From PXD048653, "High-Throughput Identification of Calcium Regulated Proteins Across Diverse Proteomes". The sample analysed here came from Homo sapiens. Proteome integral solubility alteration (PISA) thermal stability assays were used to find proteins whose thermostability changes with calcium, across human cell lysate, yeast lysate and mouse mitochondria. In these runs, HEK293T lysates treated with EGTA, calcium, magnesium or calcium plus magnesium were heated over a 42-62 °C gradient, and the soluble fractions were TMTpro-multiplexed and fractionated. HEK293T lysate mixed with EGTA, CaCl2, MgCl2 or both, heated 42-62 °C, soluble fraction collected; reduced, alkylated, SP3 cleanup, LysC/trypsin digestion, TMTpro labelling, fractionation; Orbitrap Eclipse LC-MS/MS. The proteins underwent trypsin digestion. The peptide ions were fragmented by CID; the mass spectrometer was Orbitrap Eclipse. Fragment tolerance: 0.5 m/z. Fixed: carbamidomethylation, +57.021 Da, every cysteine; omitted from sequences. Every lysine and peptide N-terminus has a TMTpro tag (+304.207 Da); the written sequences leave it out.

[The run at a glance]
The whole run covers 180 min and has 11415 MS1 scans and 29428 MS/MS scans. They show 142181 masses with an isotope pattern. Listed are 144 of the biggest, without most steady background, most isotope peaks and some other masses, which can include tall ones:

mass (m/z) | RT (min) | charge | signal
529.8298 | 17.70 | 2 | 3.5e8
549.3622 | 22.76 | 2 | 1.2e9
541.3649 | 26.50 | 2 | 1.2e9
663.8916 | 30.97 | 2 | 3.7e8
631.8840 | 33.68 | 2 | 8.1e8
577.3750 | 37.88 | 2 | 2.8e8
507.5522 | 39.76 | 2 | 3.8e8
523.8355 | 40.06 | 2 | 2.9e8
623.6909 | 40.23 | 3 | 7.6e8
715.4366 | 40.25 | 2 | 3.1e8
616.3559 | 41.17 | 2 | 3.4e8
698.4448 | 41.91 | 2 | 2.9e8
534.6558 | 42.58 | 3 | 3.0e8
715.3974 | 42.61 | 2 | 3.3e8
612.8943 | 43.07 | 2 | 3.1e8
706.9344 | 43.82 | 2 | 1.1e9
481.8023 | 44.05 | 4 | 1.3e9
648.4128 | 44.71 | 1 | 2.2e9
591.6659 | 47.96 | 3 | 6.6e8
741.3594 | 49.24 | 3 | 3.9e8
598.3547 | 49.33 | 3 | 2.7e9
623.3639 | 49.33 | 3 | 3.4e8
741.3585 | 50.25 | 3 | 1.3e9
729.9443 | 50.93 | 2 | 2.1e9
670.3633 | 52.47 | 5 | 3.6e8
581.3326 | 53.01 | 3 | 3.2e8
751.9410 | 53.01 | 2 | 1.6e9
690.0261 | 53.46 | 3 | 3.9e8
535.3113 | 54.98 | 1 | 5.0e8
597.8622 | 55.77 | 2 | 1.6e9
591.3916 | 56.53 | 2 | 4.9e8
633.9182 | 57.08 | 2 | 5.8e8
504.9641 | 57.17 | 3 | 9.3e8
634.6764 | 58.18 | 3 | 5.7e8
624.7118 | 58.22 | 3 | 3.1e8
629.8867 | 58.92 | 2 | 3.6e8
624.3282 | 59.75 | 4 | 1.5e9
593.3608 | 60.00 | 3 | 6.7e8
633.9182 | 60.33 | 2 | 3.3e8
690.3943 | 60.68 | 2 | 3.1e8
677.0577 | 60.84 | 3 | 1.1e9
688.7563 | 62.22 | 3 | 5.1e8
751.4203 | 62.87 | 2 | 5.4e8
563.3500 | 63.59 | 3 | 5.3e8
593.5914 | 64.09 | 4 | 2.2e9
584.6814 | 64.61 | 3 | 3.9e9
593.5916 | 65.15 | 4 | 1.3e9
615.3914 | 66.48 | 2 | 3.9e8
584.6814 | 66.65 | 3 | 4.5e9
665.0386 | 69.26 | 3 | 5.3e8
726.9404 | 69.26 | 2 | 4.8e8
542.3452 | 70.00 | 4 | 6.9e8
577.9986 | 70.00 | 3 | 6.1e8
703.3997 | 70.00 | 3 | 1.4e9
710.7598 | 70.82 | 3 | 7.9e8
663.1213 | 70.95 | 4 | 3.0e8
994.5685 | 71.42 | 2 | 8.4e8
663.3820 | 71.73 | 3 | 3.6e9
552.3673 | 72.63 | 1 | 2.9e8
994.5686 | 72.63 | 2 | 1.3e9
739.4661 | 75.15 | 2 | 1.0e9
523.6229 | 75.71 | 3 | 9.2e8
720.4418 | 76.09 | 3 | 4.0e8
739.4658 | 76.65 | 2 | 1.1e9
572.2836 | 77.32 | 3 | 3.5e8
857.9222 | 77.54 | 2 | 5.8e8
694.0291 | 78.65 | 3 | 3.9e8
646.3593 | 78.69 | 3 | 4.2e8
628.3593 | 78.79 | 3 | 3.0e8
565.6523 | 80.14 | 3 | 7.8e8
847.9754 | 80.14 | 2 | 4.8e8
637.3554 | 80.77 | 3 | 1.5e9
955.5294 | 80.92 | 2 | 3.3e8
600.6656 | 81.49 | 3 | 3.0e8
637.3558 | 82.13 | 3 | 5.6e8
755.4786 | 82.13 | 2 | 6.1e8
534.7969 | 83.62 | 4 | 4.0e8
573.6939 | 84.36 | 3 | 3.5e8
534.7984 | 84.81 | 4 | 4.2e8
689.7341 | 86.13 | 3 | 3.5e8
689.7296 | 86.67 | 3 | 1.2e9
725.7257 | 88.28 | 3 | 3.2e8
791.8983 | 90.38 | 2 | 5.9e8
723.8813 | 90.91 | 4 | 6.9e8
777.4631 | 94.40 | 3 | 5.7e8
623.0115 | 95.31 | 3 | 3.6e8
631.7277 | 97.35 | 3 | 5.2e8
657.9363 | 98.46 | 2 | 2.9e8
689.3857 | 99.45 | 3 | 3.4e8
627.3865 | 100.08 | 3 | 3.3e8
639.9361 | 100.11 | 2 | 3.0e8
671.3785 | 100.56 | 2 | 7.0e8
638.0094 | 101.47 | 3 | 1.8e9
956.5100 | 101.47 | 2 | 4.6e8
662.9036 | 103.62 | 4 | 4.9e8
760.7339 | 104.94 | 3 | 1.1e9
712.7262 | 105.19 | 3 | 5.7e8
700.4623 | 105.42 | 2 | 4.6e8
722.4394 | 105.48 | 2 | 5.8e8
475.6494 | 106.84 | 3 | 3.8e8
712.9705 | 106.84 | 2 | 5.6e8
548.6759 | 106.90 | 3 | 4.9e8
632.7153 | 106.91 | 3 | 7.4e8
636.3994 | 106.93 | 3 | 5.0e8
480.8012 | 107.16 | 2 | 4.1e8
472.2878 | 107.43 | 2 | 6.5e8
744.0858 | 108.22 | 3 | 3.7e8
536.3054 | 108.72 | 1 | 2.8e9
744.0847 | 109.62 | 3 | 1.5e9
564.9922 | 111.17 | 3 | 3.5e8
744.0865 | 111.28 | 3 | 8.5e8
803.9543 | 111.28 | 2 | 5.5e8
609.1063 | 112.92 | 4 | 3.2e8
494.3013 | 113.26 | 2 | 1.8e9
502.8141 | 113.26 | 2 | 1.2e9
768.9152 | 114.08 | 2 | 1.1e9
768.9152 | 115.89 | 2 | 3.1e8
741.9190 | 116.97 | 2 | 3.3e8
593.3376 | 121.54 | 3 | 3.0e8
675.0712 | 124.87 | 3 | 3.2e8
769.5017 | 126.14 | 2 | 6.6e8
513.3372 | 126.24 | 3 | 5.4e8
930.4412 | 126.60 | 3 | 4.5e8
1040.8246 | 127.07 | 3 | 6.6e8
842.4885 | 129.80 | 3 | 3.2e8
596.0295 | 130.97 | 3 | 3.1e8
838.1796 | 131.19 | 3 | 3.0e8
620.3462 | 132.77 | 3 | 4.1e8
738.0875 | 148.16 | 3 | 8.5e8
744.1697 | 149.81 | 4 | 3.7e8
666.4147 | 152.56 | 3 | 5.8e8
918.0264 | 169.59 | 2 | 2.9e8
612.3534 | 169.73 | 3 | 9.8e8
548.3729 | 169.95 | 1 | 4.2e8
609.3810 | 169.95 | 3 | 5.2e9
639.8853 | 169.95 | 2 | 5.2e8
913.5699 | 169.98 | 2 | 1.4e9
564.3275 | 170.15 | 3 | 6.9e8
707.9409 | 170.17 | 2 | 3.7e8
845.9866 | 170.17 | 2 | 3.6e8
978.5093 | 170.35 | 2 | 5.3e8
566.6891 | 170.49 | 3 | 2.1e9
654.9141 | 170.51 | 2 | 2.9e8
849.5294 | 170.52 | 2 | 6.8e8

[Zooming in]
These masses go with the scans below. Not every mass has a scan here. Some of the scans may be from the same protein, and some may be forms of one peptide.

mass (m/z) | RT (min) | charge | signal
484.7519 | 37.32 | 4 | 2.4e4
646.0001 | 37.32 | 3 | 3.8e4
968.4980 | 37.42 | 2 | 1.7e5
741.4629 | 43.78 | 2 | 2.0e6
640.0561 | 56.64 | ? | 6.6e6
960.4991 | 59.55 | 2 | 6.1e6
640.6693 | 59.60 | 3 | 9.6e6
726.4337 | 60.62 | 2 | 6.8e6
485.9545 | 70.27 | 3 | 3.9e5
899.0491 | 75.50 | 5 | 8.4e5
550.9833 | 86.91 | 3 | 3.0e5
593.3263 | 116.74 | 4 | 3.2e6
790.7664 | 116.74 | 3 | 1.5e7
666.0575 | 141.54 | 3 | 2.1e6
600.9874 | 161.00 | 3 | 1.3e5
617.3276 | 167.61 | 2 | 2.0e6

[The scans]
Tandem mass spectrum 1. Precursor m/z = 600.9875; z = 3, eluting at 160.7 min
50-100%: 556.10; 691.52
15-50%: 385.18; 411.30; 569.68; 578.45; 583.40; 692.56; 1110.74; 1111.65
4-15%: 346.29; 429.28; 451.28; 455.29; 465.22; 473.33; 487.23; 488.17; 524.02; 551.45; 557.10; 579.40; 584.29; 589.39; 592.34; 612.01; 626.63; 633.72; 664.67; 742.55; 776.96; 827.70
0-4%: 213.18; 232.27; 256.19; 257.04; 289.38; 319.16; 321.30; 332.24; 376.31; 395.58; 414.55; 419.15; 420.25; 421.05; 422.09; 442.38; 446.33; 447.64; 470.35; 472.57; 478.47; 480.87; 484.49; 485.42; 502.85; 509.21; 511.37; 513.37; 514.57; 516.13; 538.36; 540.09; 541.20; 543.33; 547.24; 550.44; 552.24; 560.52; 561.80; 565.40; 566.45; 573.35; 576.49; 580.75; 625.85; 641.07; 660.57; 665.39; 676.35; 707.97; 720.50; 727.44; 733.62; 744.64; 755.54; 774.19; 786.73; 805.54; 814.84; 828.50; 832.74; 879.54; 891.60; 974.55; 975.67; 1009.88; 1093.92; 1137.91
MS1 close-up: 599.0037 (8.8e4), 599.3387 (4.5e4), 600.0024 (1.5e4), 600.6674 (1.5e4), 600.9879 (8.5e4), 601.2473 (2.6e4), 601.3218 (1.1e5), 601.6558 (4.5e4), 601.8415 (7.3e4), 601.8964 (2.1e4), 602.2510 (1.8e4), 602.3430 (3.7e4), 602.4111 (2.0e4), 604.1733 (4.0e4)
Best candidate: CIIPWYIMTSGR (almost certain)
Protein: UDP-N-acetylhexosamine pyrophosphorylase (UAP1, Q16222)
Ion assignments: y2 at 232.27 | b3²⁺ at 346.29 | b5²⁺ at 488.17 | y5 at 551.45 | y9²⁺ at 556.10 | b6²⁺ at 569.68 | b2 at 578.45 | b2 13C at 579.40 | y6 at 664.67 | b8²⁺ or b3 at 691.52 | y7 at 827.70 | y7 13C at 828.50 | y9 at 1110.74

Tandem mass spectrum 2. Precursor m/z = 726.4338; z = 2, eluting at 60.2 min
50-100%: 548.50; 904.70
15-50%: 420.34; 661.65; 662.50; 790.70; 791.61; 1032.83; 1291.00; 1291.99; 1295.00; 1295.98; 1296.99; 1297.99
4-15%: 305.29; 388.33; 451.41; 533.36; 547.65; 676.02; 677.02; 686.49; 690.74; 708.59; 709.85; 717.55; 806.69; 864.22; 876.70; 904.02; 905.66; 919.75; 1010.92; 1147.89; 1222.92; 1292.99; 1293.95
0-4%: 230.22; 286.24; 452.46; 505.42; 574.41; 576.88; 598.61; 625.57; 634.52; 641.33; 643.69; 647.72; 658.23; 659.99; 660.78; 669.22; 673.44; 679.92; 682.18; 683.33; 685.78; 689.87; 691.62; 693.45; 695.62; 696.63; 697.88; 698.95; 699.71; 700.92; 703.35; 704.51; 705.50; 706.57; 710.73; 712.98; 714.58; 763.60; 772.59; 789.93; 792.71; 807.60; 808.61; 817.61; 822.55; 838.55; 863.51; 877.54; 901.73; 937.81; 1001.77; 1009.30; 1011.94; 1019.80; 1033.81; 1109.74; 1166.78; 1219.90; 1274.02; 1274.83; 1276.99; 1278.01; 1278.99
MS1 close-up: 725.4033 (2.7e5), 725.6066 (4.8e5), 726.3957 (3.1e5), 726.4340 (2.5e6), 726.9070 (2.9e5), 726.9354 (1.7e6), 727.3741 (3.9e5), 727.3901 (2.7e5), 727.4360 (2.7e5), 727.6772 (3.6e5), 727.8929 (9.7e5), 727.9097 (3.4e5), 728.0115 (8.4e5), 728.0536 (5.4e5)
Best candidate: DLEELPK (almost certain)
Protein: Biorientation of chromosomes in cell division protein 1-like 1 (BOD1L1, Q8NFC6)
Ion assignments: b1 at 420.34 | y1 at 451.41 | y1 13C at 452.46 | y2 at 548.50 | a3 at 634.52 | y3-H2O at 643.69 | y3 at 661.65 | b3 at 662.50 | p-H2O²⁺ at 717.55 | a4 at 763.60 | y4-H2O at 772.59 | y4 at 790.70 | b4 at 791.61 | b4 13C at 792.71 | a5 at 876.70 | y5-H2O at 901.73 | b5 at 904.70 | b5 13C at 905.66 | y5 at 919.75 | b6 at 1001.77 | y6 at 1032.83 | y6 13C at 1033.81

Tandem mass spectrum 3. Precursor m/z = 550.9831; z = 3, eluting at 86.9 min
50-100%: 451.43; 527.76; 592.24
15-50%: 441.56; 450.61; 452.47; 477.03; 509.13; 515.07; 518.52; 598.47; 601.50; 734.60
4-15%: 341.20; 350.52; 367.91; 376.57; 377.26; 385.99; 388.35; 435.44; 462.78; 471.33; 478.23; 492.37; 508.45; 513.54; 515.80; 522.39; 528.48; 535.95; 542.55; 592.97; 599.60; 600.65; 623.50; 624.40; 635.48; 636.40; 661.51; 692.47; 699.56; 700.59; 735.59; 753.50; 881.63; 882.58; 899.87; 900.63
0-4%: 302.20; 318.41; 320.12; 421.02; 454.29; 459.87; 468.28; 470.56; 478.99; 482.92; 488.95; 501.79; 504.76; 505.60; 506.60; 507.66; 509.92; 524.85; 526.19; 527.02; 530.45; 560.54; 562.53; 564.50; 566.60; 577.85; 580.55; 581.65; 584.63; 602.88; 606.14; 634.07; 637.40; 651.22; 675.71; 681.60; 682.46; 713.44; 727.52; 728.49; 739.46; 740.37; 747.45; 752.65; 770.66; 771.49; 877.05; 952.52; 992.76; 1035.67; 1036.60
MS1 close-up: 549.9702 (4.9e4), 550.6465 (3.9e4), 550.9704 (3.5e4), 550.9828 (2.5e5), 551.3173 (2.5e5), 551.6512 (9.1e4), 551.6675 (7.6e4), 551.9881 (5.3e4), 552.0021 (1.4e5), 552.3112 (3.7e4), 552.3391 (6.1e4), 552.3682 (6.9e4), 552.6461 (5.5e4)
Best candidate: SNEVFATFK (almost certain)
Protein: Beta-taxilin (TXLNB, Q8N3L3)
Ion assignments: b5²⁺ at 441.56 | y5-H2O²⁺ at 450.61 | y1 at 451.43 | y1 13C at 452.47 | b6²⁺ at 477.03 | y6²⁺ at 509.13 | b7-H2O²⁺ at 518.52 | b7²⁺ at 527.76 | b8-H2O²⁺ at 592.24 | y2 at 598.47 | y2 13C at 599.60 | b3 at 635.48 | b3 13C at 636.40 | y3 at 699.56 | b4 at 734.60 | y4 at 770.66 | b5 at 881.63 | y5-NH3 at 900.63 | b6 at 952.52

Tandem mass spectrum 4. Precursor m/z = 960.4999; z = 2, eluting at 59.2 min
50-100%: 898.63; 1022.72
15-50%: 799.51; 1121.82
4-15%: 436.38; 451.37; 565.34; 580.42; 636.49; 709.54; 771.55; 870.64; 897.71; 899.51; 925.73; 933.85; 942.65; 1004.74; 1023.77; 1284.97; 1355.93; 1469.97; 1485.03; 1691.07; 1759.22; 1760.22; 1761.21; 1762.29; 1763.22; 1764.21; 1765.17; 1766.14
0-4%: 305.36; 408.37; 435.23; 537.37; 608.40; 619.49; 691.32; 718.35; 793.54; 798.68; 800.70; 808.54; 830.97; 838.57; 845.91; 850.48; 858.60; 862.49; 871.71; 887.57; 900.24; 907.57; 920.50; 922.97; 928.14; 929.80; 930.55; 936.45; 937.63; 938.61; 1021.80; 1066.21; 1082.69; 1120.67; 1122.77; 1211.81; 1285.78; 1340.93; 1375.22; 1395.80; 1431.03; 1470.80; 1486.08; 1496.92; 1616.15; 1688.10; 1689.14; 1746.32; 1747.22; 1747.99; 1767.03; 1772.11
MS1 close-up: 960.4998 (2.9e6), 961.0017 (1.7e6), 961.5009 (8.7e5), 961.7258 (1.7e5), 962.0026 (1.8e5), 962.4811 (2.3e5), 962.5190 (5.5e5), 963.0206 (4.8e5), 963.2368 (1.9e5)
Best candidate: MEAYVPSEEEK (almost certain)
Protein: Biorientation of chromosomes in cell division protein 1-like 1 (BOD1L1, Q8NFC6)
Ion assignments: a1 at 408.37 | b1 at 436.38 | y1 at 451.37 | b2 at 565.34 | y2 at 580.42 | b3 at 636.49 | y3 at 709.54 | a4 at 771.55 | b4 at 799.51 | b4 13C at 800.70 | y4 at 838.57 | a5 at 870.64 | b5 at 898.63 | b5 13C at 899.51 | y5 at 925.73 | y6-H2O at 1004.74 | y6 at 1022.72 | y6 13C at 1023.77 | y7 at 1121.82 | y7 13C at 1122.77 | b8 at 1211.81 | y8 at 1284.97 | y8 13C at 1285.78 | b9 at 1340.93 | y9 at 1355.93 | b10 at 1469.97 | b10 13C at 1470.80 | y10 at 1485.03 | y10 13C at 1486.08

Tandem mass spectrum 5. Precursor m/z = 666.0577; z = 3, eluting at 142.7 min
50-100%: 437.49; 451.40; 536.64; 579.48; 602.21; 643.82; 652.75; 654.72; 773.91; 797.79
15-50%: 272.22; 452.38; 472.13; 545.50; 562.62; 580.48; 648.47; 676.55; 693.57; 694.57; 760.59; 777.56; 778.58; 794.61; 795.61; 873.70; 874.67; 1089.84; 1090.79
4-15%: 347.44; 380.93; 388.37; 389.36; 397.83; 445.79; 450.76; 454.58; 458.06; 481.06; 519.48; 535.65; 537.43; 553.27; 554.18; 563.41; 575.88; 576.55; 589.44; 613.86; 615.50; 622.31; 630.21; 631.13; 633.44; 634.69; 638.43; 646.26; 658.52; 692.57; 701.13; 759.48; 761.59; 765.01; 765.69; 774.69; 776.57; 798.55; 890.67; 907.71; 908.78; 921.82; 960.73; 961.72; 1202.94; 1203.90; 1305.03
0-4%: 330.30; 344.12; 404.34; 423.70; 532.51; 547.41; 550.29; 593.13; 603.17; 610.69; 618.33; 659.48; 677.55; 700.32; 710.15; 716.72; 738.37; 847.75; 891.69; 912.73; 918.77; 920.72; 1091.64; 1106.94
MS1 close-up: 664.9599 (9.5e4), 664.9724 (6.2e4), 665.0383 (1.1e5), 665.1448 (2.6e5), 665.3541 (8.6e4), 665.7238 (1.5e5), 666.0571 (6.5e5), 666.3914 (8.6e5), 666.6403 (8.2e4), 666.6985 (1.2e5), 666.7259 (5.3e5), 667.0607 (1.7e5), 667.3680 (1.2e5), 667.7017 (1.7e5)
Best candidate: VQEVLSEITNQK (almost certain)
Protein: Thioredoxin reductase 3 (TXNRD3, Q86VQ6)
Ion assignments: b4²⁺ at 380.93 | y4²⁺ at 397.83 | b1 at 404.34 | b5²⁺ at 437.49 | y1 at 451.40 | y1 13C at 452.38 | y5²⁺ at 454.58 | b6-H2O²⁺ at 472.13 | b6²⁺ at 481.06 | b2 at 532.51 | b7-H2O²⁺ at 536.64 | b7²⁺ at 545.50 | y7²⁺ at 562.62 | y2 at 579.48 | y2 13C at 580.48 | b8²⁺ at 602.21 | a3 at 633.44 | b9²⁺ at 652.75 | y3-NH3 at 676.55 | y3-NH3 13C at 677.55 | y3 at 693.57 | y3 13C at 694.57 | b4 at 760.59 | b4 13C at 761.59 | b11²⁺ at 773.91 | y4-H2O at 776.57 | y4-NH3 at 777.56 | y4-NH3 13C at 778.58 | y4 at 794.61 | y4 13C at 795.61 | b5 at 873.70 | b5 13C at 874.67 | y5-NH3 at 890.67 | y5 at 907.71 | b6 at 960.73 | b6 13C at 961.72 | b7 at 1089.84 | b8 at 1202.94

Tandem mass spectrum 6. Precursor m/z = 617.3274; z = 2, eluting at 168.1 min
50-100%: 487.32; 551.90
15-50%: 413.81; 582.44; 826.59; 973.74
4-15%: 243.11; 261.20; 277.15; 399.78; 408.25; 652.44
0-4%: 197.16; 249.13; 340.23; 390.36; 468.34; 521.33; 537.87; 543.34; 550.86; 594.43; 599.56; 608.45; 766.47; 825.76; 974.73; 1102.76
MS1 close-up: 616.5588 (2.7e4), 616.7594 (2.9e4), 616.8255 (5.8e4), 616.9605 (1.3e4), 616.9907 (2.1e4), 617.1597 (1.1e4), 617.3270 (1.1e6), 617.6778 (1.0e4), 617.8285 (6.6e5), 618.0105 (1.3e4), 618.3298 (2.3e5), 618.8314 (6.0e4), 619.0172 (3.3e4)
Best candidate: YNPFFEL (almost certain)
Protein: Bridge-like lipid transfer protein family member 3A (BLTP3A, Q6BDS2)
Ion assignments: y2-H2O at 243.11 | y2 at 261.20 | y3-H2O at 390.36 | y3 at 408.25 | b1 at 468.34 | b2 at 582.44 | p-H2O²⁺ at 608.45 | y5 at 652.44 | y6 at 766.47 | b4 at 826.59 | b5 at 973.74 | b5 13C at 974.73 | b6 at 1102.76

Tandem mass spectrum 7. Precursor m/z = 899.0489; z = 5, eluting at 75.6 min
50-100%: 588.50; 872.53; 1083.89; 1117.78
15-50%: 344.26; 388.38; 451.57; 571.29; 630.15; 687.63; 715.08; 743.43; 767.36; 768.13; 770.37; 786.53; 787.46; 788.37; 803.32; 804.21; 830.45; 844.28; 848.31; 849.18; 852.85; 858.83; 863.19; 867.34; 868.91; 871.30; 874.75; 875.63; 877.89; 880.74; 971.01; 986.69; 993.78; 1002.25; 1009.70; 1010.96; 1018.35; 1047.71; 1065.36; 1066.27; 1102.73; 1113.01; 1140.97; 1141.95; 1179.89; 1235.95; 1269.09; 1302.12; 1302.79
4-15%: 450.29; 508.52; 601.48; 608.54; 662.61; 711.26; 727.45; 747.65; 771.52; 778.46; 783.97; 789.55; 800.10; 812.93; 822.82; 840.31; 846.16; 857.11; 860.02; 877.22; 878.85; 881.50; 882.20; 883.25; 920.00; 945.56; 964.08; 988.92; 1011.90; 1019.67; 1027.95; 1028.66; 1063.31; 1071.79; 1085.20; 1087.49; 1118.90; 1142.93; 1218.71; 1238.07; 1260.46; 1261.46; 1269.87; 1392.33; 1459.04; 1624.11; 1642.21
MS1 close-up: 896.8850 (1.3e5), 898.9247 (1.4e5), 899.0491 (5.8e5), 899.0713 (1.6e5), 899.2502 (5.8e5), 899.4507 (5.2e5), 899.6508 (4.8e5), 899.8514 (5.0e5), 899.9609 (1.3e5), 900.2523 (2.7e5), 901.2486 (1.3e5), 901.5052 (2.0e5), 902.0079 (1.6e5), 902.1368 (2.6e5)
Best candidate: SESYSEDKCDMDSTNMDSNLKPEEVVHK (almost certain)
Protein: Biorientation of chromosomes in cell division protein 1-like 1 (BOD1L1, Q8NFC6)
Ion assignments: y1 at 451.57 | y2 at 588.50 | b3 at 608.54 | y3 at 687.63 | b8²⁺ at 768.13 | y4 at 786.53 | b9²⁺ at 848.31 | b12²⁺ at 1028.66 | b7 at 1102.73 | b21³⁺ at 1117.78 | y7 at 1141.95 | y7 13C at 1142.93 | b15²⁺ at 1179.89 | b17²⁺ at 1302.79

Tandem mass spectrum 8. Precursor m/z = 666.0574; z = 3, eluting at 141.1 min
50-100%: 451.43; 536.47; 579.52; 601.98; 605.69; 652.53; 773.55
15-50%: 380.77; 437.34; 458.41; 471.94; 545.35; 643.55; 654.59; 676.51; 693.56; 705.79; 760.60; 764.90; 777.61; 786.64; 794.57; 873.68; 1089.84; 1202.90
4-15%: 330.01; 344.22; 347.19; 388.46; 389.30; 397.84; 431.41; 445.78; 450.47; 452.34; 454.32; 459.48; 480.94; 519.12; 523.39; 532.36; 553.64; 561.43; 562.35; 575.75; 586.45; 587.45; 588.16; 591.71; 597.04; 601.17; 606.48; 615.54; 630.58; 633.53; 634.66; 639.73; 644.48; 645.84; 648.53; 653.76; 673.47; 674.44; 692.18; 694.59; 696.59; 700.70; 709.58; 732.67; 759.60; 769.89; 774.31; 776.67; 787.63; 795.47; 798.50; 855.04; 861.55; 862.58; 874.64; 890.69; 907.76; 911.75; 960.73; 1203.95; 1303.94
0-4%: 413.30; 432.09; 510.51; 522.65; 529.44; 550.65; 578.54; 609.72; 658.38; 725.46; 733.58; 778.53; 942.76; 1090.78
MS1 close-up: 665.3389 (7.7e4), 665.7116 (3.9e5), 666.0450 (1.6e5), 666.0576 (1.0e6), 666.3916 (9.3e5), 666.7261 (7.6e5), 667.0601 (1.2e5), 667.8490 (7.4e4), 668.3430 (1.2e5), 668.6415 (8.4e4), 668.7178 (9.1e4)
Same precursor as scan 5, but 2 min earlier. Recurring here: scan 5's y1, y2, y3, y4, y4²⁺, y5, y5²⁺ and y7²⁺.
Best candidate: VQEVLSEITNQK (almost certain)
Protein: Thioredoxin reductase 3 (TXNRD3, Q86VQ6)
Ion assignments: y4²⁺ at 397.84 | y1 at 451.43 | y1 13C at 452.34 | y5²⁺ at 454.32 | b6-H2O²⁺ at 471.94 | b6²⁺ at 480.94 | y6²⁺ at 519.12 | b7-H2O²⁺ at 536.47 | b7²⁺ at 545.35 | y7-H2O²⁺ at 553.64 | y7²⁺ at 562.35 | y2 at 579.52 | b8²⁺ at 601.98 | a3 at 633.53 | b9-H2O²⁺ or b3-H2O at 643.55 | b9²⁺ at 652.53 | y3-NH3 at 676.51 | y3 at 693.56 | y3 13C at 694.59 | b4 at 760.60 | b11²⁺ at 773.55 | y4-NH3 at 777.61 | y4-NH3 13C at 778.53 | y4 at 794.57 | y4 13C at 795.47 | b5 at 873.68 | b5 13C at 874.64 | y5-NH3 at 890.69 | y5 at 907.76 | b6 at 960.73 | b7 at 1089.84 | b7 13C at 1090.78 | b8 at 1202.90 | b8 13C at 1203.95 | b9 at 1303.94

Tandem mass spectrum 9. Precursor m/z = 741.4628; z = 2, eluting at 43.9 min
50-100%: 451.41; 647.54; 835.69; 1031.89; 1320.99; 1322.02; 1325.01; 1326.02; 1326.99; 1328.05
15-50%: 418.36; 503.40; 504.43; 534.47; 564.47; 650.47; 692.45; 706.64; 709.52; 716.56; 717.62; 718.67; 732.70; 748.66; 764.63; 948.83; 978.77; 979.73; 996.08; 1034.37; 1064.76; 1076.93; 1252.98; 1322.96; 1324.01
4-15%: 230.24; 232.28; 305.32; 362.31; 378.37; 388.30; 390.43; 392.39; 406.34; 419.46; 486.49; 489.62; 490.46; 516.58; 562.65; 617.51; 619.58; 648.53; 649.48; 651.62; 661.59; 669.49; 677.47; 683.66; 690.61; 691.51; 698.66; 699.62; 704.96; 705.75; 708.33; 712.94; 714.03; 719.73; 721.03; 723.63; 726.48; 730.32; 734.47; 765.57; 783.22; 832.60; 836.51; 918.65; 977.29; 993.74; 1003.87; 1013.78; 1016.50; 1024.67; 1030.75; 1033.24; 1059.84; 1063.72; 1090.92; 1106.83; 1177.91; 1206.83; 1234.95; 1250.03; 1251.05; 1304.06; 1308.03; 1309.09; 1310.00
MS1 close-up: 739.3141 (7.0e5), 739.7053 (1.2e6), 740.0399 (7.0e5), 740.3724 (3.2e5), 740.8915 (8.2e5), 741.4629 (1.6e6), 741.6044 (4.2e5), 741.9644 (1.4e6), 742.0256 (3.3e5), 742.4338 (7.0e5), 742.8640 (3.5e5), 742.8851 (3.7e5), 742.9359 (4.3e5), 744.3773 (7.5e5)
Best candidate: TQLSPSIK (almost certain)
Protein: Biorientation of chromosomes in cell division protein 1-like 1 (BOD1L1, Q8NFC6)
Ion assignments: a1 at 378.37 | b1 at 406.34 | y5²⁺ at 418.36 | y1 at 451.41 | b2 at 534.47 | y2 at 564.47 | a3 at 619.58 | b3 at 647.54 | b3 13C at 648.53 | y3 at 651.62 | b4-H2O at 716.56 | b4-H2O 13C at 717.62 | p-H2O²⁺ at 732.70 | b4 at 734.47 | y4 at 748.66 | y5 at 835.69 | y5 13C at 836.51 | b6 at 918.65 | y6 at 948.83 | b7-H2O at 1013.78 | b7 at 1031.89 | y7 at 1076.93

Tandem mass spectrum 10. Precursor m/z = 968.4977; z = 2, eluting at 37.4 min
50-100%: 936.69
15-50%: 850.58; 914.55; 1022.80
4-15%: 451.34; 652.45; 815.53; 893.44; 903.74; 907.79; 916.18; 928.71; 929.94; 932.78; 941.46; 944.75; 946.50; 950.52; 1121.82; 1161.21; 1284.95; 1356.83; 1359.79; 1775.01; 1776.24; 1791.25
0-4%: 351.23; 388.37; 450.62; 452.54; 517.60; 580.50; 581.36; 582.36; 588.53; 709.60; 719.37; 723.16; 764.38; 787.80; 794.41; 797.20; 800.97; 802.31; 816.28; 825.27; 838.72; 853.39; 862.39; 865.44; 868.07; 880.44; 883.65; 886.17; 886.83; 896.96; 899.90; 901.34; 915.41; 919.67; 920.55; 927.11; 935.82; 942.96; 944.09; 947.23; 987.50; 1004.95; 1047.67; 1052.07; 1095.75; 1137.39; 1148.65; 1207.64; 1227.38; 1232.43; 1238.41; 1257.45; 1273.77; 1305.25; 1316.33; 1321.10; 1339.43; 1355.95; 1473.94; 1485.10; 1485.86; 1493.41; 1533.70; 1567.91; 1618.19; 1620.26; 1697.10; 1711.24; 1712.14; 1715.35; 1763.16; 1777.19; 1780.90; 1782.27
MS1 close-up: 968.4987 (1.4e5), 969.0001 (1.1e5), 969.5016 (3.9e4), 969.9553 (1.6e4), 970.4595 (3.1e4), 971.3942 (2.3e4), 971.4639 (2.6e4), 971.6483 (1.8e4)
Against scan 4, the neutral mass is about 16.00 Da heavier. The peaks in common include scan 4's y1, y2, y3, y4, y6, y7, y8 and y9. Moved by the same mass: that scan's b2 to 581.36, b3 to 652.45, b4 to 815.53, b5 to 914.55, b9 to 1356.83.
Best candidate: M[Oxidation]EAYVPSEEEK (almost certain)
Protein: Biorientation of chromosomes in cell division protein 1-like 1 (BOD1L1, Q8NFC6)
Ion assignments: y1 at 451.34 | y2 at 580.50 | b2 at 581.36 | b3 at 652.45 | y3 at 709.60 | b4 at 815.53 | y4 at 838.72 | b5 at 914.55 | b5 13C at 915.41 | y6 at 1022.80 | y7 at 1121.82 | y8 at 1284.95 | y9 at 1355.95 | b9 at 1356.83

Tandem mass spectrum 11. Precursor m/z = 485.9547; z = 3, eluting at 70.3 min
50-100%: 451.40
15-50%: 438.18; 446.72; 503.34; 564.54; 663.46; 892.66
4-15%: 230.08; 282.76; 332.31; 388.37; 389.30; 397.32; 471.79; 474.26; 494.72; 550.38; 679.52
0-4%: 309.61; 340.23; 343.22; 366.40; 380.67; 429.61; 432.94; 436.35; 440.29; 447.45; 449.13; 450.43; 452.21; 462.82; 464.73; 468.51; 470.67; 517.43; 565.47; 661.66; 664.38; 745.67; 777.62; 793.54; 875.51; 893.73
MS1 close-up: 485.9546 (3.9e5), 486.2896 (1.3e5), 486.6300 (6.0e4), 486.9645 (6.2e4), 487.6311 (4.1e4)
Best candidate: MNINDLK (almost certain)
Protein: UDP-N-acetylhexosamine pyrophosphorylase (UAP1, Q16222)
Ion assignments: y2²⁺ at 282.76 | y4-H2O²⁺ at 388.37 | y4²⁺ at 397.32 | b1 at 436.35 | b5-H2O²⁺ or b5-NH3²⁺ at 438.18 | b5²⁺ at 446.72 | y1 at 451.40 | y1 13C at 452.21 | b6²⁺ at 503.34 | b2 at 550.38 | y2 at 564.54 | y2 13C at 565.47 | b3 at 663.46 | b3 13C at 664.38 | y3 at 679.52 | b4 at 777.62 | y4 at 793.54 | b5-NH3 at 875.51 | b5 at 892.66 | b5 13C at 893.73

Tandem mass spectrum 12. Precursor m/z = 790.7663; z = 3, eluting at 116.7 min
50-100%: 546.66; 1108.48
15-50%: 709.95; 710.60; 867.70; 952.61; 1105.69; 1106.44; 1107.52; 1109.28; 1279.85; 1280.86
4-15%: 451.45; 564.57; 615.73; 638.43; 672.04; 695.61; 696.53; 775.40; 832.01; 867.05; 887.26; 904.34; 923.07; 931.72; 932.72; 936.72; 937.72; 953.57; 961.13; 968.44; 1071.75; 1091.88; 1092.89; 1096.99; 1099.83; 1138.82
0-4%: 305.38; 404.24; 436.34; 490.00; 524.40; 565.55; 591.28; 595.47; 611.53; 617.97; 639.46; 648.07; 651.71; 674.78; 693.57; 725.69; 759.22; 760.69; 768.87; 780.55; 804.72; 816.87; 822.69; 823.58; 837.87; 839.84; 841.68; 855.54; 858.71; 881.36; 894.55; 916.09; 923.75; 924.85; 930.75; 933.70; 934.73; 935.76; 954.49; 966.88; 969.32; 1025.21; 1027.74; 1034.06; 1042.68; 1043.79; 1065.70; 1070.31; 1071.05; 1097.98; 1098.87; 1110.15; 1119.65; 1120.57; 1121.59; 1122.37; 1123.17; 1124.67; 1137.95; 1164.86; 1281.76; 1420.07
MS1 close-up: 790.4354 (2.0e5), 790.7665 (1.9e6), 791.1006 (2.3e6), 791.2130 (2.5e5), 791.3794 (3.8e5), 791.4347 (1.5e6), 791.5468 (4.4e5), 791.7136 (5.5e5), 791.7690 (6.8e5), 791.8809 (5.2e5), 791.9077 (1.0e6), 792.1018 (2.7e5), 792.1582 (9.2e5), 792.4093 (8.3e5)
Best candidate: MSDAAGDIVDIREEIK (almost certain)
Protein: Unconventional prefoldin RPB5 interactor 1 (URI1, O94763)
Ion assignments: y1 at 451.45 | y6²⁺ at 546.66 | y2 at 564.57 | y2 13C at 565.55 | b3 at 638.43 | b3 13C at 639.46 | y3 at 693.57 | y9²⁺ at 709.95 | b5 at 780.55 | b14²⁺ at 904.34 | b7 at 952.61 | b7 13C at 953.57 | y15²⁺ at 968.44 | b8 at 1065.70 | y6 at 1091.88 | y6 13C at 1092.89 | b9 at 1164.86 | b10 at 1279.85 | b10 13C at 1280.86

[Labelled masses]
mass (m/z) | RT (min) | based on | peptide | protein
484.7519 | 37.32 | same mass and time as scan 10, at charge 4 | M[Oxidation]EAYVPSEEEK | BOD1L1
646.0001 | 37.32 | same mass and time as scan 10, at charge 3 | M[Oxidation]EAYVPSEEEK | BOD1L1
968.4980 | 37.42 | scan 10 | M[Oxidation]EAYVPSEEEK | BOD1L1
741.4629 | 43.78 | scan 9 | TQLSPSIK | BOD1L1
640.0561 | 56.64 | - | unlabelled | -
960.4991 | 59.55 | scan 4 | MEAYVPSEEEK | BOD1L1
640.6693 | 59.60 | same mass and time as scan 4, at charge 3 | MEAYVPSEEEK | BOD1L1
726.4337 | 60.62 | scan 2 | DLEELPK | BOD1L1
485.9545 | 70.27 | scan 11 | MNINDLK | UAP1
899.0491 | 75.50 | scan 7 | SESYSEDKCDMDSTNMDSNLKPEEVVHK | BOD1L1
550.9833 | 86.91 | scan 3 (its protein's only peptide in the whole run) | SNEVFATFK | TXLNB (rests on one peptide)
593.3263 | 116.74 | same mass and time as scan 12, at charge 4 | MSDAAGDIVDIREEIK | URI1
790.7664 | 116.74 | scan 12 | MSDAAGDIVDIREEIK | URI1
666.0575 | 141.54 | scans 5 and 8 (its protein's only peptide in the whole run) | VQEVLSEITNQK | TXNRD3 (rests on one peptide)
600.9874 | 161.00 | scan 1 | CIIPWYIMTSGR | UAP1
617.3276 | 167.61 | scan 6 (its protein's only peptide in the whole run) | YNPFFEL | BLTP3A (rests on one peptide)

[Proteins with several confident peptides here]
- Scans 1 and 11: 2 peptides of UDP-N-acetylhexosamine pyrophosphorylase (UAP1, Q16222). These scans cover residues 1-7 and 158-169 of its 522 residues.
- Scans 2, 4, 7, 9 and 10: 4 peptides of Biorientation of chromosomes in cell division protein 1-like 1 (BOD1L1, Q8NFC6). These scans cover residues 868-895, 2672-2682, 2817-2823 and 3016-3023 of its 3051 residues.